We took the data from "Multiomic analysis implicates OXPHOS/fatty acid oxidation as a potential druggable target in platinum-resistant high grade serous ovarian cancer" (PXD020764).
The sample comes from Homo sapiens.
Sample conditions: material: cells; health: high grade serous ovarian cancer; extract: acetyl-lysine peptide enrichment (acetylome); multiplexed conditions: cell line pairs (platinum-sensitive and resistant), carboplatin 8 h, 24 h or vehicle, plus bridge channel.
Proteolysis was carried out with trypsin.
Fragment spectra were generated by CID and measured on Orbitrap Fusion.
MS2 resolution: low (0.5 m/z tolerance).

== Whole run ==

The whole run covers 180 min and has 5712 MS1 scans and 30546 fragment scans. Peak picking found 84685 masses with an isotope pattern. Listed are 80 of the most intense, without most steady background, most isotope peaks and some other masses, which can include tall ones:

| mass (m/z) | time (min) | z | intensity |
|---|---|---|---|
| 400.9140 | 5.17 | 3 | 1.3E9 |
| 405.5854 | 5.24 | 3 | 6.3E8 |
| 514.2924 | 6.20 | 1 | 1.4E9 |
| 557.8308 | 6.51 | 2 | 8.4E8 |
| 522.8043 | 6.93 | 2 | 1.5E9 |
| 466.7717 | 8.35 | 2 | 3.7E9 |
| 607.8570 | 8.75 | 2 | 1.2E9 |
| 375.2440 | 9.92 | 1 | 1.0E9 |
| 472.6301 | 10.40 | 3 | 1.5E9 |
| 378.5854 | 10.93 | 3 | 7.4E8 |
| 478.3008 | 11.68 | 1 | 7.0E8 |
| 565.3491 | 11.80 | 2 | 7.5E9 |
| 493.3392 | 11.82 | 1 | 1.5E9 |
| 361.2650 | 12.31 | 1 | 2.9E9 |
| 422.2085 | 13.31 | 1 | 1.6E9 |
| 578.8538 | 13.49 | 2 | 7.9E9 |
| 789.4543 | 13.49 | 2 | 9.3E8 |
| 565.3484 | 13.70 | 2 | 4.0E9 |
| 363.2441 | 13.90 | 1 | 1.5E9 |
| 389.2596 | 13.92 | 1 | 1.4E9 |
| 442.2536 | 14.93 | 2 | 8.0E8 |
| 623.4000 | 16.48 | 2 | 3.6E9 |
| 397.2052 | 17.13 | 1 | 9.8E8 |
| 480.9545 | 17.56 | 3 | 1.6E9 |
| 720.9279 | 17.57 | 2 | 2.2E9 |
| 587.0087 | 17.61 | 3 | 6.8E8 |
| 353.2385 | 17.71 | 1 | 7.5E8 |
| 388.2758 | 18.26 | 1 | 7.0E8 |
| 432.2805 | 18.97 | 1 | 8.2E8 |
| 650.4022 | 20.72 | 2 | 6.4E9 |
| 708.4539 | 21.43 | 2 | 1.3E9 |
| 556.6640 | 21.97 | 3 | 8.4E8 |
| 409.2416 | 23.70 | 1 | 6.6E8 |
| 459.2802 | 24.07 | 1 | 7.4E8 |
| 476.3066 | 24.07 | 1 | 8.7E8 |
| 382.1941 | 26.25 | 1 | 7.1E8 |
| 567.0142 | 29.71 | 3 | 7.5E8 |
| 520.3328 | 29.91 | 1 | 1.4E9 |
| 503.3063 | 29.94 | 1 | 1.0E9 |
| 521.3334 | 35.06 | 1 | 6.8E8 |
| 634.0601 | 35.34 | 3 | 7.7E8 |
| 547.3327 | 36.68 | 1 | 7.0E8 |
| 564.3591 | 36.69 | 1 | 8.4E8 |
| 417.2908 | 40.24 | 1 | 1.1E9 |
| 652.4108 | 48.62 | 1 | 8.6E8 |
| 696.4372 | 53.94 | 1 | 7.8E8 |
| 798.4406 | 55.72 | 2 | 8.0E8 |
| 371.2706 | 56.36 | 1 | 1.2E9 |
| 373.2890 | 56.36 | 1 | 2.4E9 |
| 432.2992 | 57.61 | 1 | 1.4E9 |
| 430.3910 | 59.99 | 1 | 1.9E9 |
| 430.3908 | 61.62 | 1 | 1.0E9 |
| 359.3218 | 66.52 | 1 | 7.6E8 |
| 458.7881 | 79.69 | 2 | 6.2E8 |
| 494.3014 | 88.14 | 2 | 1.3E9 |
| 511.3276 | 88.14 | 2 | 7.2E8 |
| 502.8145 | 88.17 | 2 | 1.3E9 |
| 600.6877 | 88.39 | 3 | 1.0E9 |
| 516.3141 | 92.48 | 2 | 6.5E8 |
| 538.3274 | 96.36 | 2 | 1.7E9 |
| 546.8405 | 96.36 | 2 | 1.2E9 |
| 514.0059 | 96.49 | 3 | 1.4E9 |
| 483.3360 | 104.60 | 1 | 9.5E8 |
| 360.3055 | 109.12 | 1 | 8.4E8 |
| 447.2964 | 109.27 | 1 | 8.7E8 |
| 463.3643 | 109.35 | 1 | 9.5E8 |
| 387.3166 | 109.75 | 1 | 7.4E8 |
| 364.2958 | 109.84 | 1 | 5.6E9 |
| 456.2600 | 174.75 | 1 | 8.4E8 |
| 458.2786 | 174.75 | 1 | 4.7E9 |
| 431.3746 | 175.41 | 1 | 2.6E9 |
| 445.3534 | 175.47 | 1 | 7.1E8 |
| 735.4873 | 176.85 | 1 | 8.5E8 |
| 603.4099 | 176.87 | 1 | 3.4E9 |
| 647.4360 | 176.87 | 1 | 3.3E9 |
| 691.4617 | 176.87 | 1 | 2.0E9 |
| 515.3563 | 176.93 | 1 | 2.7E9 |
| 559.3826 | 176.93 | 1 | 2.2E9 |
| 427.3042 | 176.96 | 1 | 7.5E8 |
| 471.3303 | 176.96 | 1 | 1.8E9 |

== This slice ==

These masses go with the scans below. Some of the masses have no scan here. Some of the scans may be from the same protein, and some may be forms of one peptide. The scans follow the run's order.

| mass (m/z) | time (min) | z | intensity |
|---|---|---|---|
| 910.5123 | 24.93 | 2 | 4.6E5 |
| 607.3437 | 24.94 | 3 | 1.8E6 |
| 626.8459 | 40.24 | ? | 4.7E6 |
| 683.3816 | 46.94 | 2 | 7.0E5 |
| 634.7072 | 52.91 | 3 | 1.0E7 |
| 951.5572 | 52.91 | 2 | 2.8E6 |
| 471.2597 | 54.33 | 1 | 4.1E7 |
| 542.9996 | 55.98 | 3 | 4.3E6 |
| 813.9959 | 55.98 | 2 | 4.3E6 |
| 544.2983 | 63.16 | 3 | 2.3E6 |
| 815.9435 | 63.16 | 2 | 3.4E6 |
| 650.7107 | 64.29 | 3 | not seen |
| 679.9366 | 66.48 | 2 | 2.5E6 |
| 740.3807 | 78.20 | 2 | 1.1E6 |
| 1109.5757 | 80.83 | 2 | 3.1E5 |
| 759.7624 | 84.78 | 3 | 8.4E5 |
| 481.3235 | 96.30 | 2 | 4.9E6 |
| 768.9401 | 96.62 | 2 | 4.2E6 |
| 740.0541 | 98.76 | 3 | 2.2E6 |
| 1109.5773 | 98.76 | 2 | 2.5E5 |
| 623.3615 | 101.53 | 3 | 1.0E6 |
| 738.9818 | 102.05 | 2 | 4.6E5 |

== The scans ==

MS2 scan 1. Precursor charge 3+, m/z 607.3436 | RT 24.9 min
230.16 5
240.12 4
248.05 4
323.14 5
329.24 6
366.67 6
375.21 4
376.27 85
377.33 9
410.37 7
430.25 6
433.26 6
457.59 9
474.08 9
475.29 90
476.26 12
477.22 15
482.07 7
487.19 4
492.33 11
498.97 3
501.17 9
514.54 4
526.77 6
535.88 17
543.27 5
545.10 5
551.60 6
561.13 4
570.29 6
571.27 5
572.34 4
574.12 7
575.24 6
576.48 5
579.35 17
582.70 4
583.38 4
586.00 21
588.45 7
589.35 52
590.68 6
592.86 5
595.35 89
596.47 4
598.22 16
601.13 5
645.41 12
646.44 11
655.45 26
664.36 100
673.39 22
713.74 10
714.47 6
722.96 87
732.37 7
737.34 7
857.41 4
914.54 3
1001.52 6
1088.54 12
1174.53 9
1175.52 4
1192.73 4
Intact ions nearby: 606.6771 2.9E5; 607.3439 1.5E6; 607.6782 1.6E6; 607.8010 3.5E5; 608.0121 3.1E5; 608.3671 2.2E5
Ions assigned:
376.27 y1
475.29 y2
645.41 y3
732.37 y4
410.37 y5^2
583.38 y9^2
329.24 b1
430.25 b2
655.45 b4
857.41 b6
914.54 b7
457.59 b7^2
1001.52 b8
501.17 b8^2
1088.54 b9
588.45 b10^2
673.39 b11^2
722.96 b12^2
535.88 b9-18^2
579.35 b10-18^2
664.36 b11-18^2
377.33 y1 M+1
476.26 y2 M+1
Match: [+229.1629]-VTPQSDGSSSK[+42.0106]VK[+229.1629]
Confidence: 0.99
Close rivals: none in contention

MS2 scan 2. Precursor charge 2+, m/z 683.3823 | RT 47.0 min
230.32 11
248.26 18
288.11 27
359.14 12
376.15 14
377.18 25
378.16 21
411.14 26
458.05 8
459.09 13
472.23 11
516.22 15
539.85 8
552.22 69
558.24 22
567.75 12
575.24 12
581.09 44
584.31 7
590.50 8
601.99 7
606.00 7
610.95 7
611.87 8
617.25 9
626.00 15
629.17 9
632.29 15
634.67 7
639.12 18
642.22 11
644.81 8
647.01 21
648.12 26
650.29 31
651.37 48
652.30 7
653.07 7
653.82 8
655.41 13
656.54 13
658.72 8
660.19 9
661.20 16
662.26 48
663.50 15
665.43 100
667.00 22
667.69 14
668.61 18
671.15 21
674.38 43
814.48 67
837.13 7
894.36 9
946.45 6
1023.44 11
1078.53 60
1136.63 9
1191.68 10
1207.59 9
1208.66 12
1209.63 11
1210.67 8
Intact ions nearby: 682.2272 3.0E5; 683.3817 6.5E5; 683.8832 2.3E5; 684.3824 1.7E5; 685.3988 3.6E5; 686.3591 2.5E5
Ions assigned:
288.11 y2
552.22 y4
894.36 y7
1023.44 y8
472.23 b2
642.22 b3
814.48 b5
1078.53 b7
539.85 b7^2
1191.68 b8
674.38 prec-18^2
Match: [+229.1629]-LEK[+42.0106]GDYTIR
Confidence: 0.99
Close rivals: none in contention

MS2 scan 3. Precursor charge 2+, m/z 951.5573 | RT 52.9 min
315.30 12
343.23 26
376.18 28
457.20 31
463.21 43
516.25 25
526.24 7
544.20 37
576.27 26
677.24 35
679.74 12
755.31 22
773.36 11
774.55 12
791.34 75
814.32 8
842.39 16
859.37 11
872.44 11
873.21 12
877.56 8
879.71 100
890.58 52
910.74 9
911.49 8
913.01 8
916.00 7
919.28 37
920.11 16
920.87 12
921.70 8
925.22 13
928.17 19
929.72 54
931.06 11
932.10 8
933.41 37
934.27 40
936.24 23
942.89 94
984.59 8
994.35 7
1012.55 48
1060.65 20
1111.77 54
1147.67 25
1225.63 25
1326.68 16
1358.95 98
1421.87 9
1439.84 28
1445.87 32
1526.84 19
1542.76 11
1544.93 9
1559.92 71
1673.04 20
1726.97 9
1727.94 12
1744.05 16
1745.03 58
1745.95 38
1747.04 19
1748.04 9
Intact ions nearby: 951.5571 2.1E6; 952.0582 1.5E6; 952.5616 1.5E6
Ions assigned:
376.18 y1
463.21 y2
576.27 y3
677.24 y4
791.34 y5
890.58 y6
1060.65 y7
1147.67 y8
1358.95 y10
679.74 y10^2
1445.87 y11
1559.92 y12
343.23 b1
457.20 b2
544.20 b3
755.31 b5
842.39 b6
1012.55 b7
1111.77 b8
1225.63 b9
1326.68 b10
1439.84 b11
1526.84 b12
773.36 y5-18
774.55 y5-17
872.44 y6-18
1542.76 y12-17
526.24 b3-18
994.35 b7-18
1421.87 b11-18
315.30 a1
516.25 a3
814.32 a6
984.59 a7
942.89 prec-18^2
Match: [+229.1629]-INSPNSK[+42.0106]VNTLSK[+229.1629]
Confidence: 0.99
Close rivals: none in contention

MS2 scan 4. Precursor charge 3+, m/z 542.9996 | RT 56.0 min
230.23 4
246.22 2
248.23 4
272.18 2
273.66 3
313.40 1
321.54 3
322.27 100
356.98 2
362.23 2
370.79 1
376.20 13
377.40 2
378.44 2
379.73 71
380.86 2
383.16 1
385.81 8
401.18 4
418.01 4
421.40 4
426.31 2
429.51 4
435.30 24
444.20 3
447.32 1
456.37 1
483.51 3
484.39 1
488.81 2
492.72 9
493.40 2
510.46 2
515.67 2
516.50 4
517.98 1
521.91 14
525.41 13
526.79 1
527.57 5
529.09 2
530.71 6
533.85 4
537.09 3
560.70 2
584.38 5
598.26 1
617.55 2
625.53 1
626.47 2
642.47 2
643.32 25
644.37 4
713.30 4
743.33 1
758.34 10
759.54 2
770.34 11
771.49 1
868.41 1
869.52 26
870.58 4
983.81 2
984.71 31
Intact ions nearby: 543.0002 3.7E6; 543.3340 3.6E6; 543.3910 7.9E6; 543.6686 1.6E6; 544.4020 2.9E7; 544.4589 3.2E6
Ions assigned:
376.20 y1
273.66 y2^2
643.32 y3
322.27 y3^2
758.34 y4
379.73 y4^2
584.38 b3
713.30 b4
770.34 b5
869.52 b6
435.30 b6^2
492.72 b7^2
426.31 b6-18^2
644.37 y3 M+1
759.54 y4 M+1
771.49 b5 M+1
870.58 b6 M+1
Match: [+229.1629]-ILQEGVDPK[+42.0106]K[+229.1629]
Confidence: 0.99
Close rivals: none in contention

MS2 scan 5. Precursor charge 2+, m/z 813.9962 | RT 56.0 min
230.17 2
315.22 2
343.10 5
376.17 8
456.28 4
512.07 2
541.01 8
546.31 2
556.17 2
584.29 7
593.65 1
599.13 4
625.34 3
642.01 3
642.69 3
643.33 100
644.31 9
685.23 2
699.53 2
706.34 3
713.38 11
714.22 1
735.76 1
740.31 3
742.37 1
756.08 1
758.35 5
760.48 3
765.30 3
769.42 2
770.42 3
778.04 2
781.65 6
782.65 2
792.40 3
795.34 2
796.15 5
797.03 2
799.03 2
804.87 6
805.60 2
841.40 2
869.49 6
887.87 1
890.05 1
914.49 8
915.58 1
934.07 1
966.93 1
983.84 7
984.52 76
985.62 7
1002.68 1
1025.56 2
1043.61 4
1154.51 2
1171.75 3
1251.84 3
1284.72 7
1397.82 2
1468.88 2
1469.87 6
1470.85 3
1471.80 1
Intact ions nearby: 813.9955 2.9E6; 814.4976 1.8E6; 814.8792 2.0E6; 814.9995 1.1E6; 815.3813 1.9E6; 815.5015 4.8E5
Same neutral mass as scan 4, at another charge and at about the same time. Recurring here: that scan's b3, b4, b5, b6, y1, y3 and y4.
Ions assigned:
376.17 y1
546.31 y2
643.33 y3
758.35 y4
914.49 y6
1043.61 y7
1284.72 y9
343.10 b1
456.28 b2
584.29 b3
713.38 b4
770.42 b5
869.49 b6
984.52 b7
625.34 y3-18
740.31 y4-18
1154.51 y8-17
315.22 a1
804.87 prec-18^2
644.31 y3 M+1
714.22 b4 M+1
915.58 y6 M+1
985.62 b7 M+1
Match: [+229.1629]-ILQEGVDPK[+42.0106]K[+229.1629]
Confidence: 0.99
Close rivals: none in contention

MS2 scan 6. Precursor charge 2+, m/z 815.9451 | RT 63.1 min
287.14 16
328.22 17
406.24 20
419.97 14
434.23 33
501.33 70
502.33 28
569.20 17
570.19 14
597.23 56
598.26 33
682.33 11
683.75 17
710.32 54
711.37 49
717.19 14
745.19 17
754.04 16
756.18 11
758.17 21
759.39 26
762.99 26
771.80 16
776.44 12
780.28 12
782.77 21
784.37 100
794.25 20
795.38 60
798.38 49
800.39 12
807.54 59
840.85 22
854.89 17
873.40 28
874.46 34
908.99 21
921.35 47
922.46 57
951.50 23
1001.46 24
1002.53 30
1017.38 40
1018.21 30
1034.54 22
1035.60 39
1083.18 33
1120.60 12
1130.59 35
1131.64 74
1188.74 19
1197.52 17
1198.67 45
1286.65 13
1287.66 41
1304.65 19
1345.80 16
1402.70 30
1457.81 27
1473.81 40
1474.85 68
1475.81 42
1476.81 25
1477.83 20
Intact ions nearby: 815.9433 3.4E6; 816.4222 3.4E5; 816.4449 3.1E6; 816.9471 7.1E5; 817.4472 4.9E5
Ions assigned:
501.33 y4
758.17 y6
921.35 y7
1034.54 y8
1197.52 y9
287.14 b1
434.23 b2
597.23 b3
710.32 b4
873.40 b5
1001.46 b6
1130.59 b7
1286.65 b9
328.22 y2-17
406.24 a2
569.20 a3
682.33 a4
502.33 y4 M+1
Match: [+229.1629]-GFYIYQEGVK[+42.0106]R
Confidence: 0.99
Close rivals: none in contention

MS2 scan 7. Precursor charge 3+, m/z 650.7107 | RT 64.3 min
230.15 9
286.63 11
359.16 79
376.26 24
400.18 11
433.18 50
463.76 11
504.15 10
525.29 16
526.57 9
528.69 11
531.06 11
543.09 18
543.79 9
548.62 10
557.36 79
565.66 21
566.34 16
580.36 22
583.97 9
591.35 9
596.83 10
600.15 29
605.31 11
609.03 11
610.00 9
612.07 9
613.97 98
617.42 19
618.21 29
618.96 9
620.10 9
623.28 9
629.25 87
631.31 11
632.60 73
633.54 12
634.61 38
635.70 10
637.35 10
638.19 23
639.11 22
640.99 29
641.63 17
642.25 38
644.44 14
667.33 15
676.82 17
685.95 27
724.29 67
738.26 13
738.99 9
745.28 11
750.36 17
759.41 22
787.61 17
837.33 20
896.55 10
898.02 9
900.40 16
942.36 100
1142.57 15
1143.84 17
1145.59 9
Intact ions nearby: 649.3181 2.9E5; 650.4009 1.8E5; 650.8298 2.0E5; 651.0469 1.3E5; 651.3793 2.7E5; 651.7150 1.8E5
Ions assigned:
376.26 y1
433.18 y2
580.36 y3
667.33 y4
724.29 y5
837.33 y6
504.15 y7^2
596.83 y9^2
286.63 b3^2
557.36 b8^2
613.97 b9^2
642.25 b10^2
685.95 b11^2
759.41 b12^2
359.16 y1-17
Match: [+229.1629]-RADSVANK[+42.0106]LGSFGK[+229.1629]
Confidence: 0.99
Close rivals: none in contention

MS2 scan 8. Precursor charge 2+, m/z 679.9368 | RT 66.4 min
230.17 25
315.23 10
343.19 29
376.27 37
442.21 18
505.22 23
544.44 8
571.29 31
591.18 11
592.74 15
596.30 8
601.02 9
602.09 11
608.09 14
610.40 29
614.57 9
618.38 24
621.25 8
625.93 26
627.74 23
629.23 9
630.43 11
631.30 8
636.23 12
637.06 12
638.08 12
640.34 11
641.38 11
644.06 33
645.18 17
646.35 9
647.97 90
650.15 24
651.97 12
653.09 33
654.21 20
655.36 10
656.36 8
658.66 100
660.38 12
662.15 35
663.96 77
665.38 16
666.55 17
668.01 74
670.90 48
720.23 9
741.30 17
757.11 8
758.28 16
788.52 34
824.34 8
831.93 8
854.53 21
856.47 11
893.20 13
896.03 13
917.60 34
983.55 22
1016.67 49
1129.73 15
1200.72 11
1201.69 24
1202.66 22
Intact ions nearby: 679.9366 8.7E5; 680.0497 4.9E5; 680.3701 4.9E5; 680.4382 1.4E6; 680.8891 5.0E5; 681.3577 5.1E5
Ions assigned:
376.27 y1
505.22 y2
618.38 y3
788.52 y4
917.60 y5
1016.67 y6
343.19 b1
442.21 b2
571.29 b3
741.30 b4
854.53 b5
983.55 b6
315.23 a1
670.90 prec-18^2
Match: [+229.1629]-IVEK[+42.0106]LEK[+229.1629]
Confidence: 0.98
Close rivals: none in contention

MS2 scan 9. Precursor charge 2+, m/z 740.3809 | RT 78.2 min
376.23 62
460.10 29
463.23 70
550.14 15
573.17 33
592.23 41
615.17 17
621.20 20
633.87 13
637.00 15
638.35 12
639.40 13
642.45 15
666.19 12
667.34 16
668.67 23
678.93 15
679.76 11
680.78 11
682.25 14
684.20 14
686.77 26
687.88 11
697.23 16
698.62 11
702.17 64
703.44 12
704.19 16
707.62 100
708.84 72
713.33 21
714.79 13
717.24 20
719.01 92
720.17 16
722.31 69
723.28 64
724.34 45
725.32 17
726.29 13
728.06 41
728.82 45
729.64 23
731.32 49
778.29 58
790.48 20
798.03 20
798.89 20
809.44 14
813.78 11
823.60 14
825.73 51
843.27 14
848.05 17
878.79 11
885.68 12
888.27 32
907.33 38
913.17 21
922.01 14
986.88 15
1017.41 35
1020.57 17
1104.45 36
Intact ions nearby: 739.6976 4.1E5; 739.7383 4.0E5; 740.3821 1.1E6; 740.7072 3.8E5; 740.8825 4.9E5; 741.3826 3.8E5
Ions assigned: nothing assigned
Match: not identified

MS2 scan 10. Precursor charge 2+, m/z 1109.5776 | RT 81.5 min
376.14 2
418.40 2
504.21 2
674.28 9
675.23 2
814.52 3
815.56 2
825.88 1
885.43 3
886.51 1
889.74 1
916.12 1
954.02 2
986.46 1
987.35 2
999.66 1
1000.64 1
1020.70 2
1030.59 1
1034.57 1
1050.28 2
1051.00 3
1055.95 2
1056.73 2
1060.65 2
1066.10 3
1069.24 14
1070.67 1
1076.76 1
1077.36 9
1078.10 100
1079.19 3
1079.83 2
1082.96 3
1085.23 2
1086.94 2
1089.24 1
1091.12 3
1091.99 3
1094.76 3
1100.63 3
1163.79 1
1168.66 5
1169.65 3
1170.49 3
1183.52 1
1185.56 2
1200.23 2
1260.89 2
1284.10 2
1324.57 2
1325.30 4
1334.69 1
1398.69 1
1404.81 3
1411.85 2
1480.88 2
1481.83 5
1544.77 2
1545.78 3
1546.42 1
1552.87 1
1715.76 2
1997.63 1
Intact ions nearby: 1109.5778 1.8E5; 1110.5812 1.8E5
Ions assigned:
814.52 y4
885.43 y5
1168.66 y7
1544.77 y10
674.28 b4
1404.81 b10
418.40 a2
1100.63 prec-18^2
675.23 b4 M+1
815.56 y4 M+1
886.51 y5 M+1
1169.65 y7 M+1
Match: [+229.1629]-SEIDM[+15.9949]NDIK[+42.0106]AFYQK[+229.1629]
Confidence: 0.90
Close rivals: none in contention

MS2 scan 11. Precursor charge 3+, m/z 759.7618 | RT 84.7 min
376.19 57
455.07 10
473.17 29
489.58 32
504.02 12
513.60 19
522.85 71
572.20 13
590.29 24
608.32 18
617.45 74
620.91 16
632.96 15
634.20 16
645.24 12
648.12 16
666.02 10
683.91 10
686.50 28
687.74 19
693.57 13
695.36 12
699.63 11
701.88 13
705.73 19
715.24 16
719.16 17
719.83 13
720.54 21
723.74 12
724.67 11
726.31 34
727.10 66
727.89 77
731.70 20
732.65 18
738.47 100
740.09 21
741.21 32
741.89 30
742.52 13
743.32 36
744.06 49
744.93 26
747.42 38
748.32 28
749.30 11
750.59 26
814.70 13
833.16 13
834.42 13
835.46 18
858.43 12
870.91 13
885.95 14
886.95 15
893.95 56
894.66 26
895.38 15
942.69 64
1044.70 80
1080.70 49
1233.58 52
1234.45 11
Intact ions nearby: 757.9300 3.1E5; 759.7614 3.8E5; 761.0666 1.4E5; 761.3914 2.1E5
Ions assigned:
376.19 y1
590.29 y3
834.42 y5
1044.70 y7
522.85 y7^2
1233.58 b9
617.45 b9^2
666.02 b10^2
895.38 b14^2
835.46 b13-18^2
885.95 b14-18^2
608.32 y8^2 or b9-18^2
1234.45 b9 M+1
Match: [+229.1629]-AAYLQETGK[+42.0106]PLDETLK[+229.1629]
Confidence: 0.99
Close rivals: none in contention

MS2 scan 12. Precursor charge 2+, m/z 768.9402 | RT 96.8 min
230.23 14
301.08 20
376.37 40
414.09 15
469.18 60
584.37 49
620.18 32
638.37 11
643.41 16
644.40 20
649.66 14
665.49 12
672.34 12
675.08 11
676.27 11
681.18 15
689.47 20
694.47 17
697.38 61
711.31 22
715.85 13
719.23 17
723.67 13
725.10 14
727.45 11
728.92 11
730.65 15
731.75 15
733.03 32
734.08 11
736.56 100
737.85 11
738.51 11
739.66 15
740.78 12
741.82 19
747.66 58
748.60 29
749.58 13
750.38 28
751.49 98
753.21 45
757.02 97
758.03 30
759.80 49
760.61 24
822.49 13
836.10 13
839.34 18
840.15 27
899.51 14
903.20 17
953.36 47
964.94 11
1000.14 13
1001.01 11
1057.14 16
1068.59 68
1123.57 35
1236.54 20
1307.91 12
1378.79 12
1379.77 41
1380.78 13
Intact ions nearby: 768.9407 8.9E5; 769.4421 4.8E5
Ions assigned:
469.18 y3
840.15 y7
953.36 y8
1123.57 y9
1236.54 y10
301.08 b1
414.09 b2
697.38 b4
839.34 b6
1068.59 b8
681.18 y5-17
750.38 b5-18
822.49 b6-17
584.37 b3 or y4
759.80 prec-18^2
Match: [+229.1629]-AIK[+42.0106]LAANDFFR
Confidence: 0.99
Close rivals: none in contention

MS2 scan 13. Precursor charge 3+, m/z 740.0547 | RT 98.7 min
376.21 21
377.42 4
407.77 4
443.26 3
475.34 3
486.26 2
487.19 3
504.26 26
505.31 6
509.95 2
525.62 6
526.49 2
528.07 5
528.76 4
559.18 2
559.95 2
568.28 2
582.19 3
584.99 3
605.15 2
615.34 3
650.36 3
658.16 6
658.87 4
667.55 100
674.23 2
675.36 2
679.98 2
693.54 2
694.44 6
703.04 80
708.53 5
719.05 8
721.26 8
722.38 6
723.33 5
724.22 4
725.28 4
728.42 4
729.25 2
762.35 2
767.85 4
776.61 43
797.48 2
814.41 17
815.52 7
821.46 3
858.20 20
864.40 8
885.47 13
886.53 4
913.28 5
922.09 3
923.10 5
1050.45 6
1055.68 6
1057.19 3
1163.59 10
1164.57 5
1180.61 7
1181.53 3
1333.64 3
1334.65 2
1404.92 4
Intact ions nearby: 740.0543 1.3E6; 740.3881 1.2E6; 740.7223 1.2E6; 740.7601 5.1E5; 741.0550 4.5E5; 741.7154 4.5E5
The same neutral mass as scan 10, at another charge, but 17 min later. The peaks in common include scan 10's b4, y4 and y5.
Ions assigned:
376.21 y1
504.26 y2
814.41 y4
885.47 y5
1055.68 y6
584.99 y7^2
559.18 b3
674.23 b4
1050.45 b7
1163.59 b8
1333.64 b9
703.04 b10^2
776.61 b11^2
858.20 b12^2
922.09 b13^2
486.26 y2-18
650.36 y3-17
667.55 b9^2 or y3
505.31 y2 M+1
815.52 y4 M+1
886.53 y5 M+1
1164.57 b8 M+1
1334.65 b9 M+1
Match: [+229.1629]-SEIDM[+15.9949]NDIK[+42.0106]AFYQK[+229.1629]
Confidence: 0.99
Close rivals: none in contention

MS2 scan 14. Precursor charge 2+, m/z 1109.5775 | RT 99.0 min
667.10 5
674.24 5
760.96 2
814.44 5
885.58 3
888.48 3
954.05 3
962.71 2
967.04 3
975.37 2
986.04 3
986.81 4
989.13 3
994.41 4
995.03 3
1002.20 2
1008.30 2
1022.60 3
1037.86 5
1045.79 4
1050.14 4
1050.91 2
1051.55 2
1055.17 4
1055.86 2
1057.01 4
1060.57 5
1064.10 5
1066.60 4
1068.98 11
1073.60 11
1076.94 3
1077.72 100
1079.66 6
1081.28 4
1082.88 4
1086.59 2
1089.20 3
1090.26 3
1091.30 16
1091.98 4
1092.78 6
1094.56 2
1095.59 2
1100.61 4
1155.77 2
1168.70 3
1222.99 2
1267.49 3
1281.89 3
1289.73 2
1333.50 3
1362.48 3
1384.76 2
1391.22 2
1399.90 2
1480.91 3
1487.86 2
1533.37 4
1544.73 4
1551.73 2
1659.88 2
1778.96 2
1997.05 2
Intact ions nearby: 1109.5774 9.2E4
The same precursor as scan 10, but 17 min later. Recurring here: that scan's b4, y4, y7 and y10.
Ions assigned:
814.44 y4
1168.70 y7
1544.73 y10
674.24 b4
1050.14 b7
1333.50 b9
1551.73 b11
Match: [+229.1629]-SEIDM[+15.9949]NDIK[+42.0106]AFYQK[+229.1629]
Confidence: 0.90
Close rivals: none in contention

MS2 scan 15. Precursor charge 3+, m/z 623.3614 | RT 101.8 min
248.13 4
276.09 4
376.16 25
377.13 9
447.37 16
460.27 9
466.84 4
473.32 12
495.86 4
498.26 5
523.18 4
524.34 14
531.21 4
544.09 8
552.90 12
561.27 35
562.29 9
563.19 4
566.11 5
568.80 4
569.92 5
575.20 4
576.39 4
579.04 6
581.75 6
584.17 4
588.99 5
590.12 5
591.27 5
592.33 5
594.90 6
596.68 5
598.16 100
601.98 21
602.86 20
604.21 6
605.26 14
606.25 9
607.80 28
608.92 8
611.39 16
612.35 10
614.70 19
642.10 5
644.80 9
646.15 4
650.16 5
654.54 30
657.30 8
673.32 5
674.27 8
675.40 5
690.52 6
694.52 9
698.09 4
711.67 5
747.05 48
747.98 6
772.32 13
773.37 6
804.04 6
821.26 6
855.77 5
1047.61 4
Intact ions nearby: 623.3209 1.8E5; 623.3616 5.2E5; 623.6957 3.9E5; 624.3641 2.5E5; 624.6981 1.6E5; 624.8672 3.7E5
Ions assigned:
376.16 y1
447.37 y2
561.27 y3
674.27 y4
673.32 b4
772.32 b5
460.27 b6^2
1047.61 b7
524.34 b7^2
654.54 b9^2
747.05 b11^2
657.30 y4-17
598.16 y8^2 or b8^2
377.13 y1 M+1
562.29 y3 M+1
675.40 y4 M+1
773.37 b5 M+1
Match: [+229.1629]-TDGK[+42.0106]VFQFLNAK[+229.1629]
Confidence: 0.99
Close rivals: none in contention

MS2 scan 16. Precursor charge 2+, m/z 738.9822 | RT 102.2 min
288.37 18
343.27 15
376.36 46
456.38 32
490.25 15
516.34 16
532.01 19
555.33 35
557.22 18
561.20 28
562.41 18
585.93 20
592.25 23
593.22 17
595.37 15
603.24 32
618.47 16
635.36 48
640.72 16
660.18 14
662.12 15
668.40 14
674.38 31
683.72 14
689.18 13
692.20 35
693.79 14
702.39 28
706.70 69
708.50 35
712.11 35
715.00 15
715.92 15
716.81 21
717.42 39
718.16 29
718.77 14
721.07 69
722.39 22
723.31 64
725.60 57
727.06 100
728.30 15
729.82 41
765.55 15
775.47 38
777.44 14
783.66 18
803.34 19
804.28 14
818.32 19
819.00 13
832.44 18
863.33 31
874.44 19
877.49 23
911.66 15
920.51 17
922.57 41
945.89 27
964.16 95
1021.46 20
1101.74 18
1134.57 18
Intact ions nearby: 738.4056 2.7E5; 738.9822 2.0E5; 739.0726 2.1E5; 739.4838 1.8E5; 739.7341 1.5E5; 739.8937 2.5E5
Ions assigned:
376.36 y1
603.24 y4
674.38 y5
775.47 y6
922.57 y7
1021.46 y8
1134.57 y9
343.27 b1
456.38 b2
555.33 b3
702.39 b4
803.34 b5
874.44 b6
1101.74 b9
729.82 prec-18^2
Match: [+229.1629]-LLVFTAAGVK[+229.1629]
Confidence: 0.99
Close rivals: none in contention

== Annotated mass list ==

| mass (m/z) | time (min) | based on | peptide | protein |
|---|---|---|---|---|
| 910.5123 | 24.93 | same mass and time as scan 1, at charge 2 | [+229.1629]-VTPQSDGSSSK[+42.0106]VK[+229.1629] | HSPA4 |
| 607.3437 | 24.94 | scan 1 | [+229.1629]-VTPQSDGSSSK[+42.0106]VK[+229.1629] | HSPA4 |
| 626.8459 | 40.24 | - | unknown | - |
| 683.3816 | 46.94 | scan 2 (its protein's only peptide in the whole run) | [+229.1629]-LEK[+42.0106]GDYTIR | TPP2 (rests on one peptide) |
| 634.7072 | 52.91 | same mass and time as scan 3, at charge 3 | [+229.1629]-INSPNSK[+42.0106]VNTLSK[+229.1629] | HADHA |
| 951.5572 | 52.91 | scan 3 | [+229.1629]-INSPNSK[+42.0106]VNTLSK[+229.1629] | HADHA |
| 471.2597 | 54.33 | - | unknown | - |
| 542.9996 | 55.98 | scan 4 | [+229.1629]-ILQEGVDPK[+42.0106]K[+229.1629] | HADHA |
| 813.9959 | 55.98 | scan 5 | [+229.1629]-ILQEGVDPK[+42.0106]K[+229.1629] | HADHA |
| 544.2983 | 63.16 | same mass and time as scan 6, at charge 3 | [+229.1629]-GFYIYQEGVK[+42.0106]R | HADHA |
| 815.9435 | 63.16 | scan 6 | [+229.1629]-GFYIYQEGVK[+42.0106]R | HADHA |
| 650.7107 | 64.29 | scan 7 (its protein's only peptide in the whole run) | [+229.1629]-RADSVANK[+42.0106]LGSFGK[+229.1629] | OTUD7B (rests on one peptide) |
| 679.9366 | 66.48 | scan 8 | [+229.1629]-IVEK[+42.0106]LEK[+229.1629] | HADHA (or a close relative) |
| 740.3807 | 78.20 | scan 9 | unknown | - |
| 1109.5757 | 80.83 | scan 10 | [+229.1629]-SEIDM[+15.9949]NDIK[+42.0106]AFYQK[+229.1629] | ANXA1 |
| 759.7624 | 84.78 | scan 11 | [+229.1629]-AAYLQETGK[+42.0106]PLDETLK[+229.1629] | ANXA1 |
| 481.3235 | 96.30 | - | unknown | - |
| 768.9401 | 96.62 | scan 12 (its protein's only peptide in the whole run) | [+229.1629]-AIK[+42.0106]LAANDFFR | SLC25A22 (or a close relative) (rests on one peptide) |
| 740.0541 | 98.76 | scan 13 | [+229.1629]-SEIDM[+15.9949]NDIK[+42.0106]AFYQK[+229.1629] | ANXA1 |
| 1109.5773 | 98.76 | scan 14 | [+229.1629]-SEIDM[+15.9949]NDIK[+42.0106]AFYQK[+229.1629] | ANXA1 |
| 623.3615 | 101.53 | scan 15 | [+229.1629]-TDGK[+42.0106]VFQFLNAK[+229.1629] | RPL24 |
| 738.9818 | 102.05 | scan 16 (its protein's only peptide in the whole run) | [+229.1629]-LLVFTAAGVK[+229.1629] | PNKP (rests on one peptide) |

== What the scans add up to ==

- Scans 3, 4, 5, 6 and 8: 4 peptides of Trifunctional enzyme subunit alpha, mitochondrial (HADHA, P40939). These scans cover residues 54-66, 126-132, 561-570 and 635-645 of its 763 residues. 1 of the peptides could also come from a close relative.
- Scans 10, 11, 13 and 14: 2 peptides of Annexin A1 (ANXA1, P04083). These scans cover residues 82-97 and 304-317 of its 346 residues.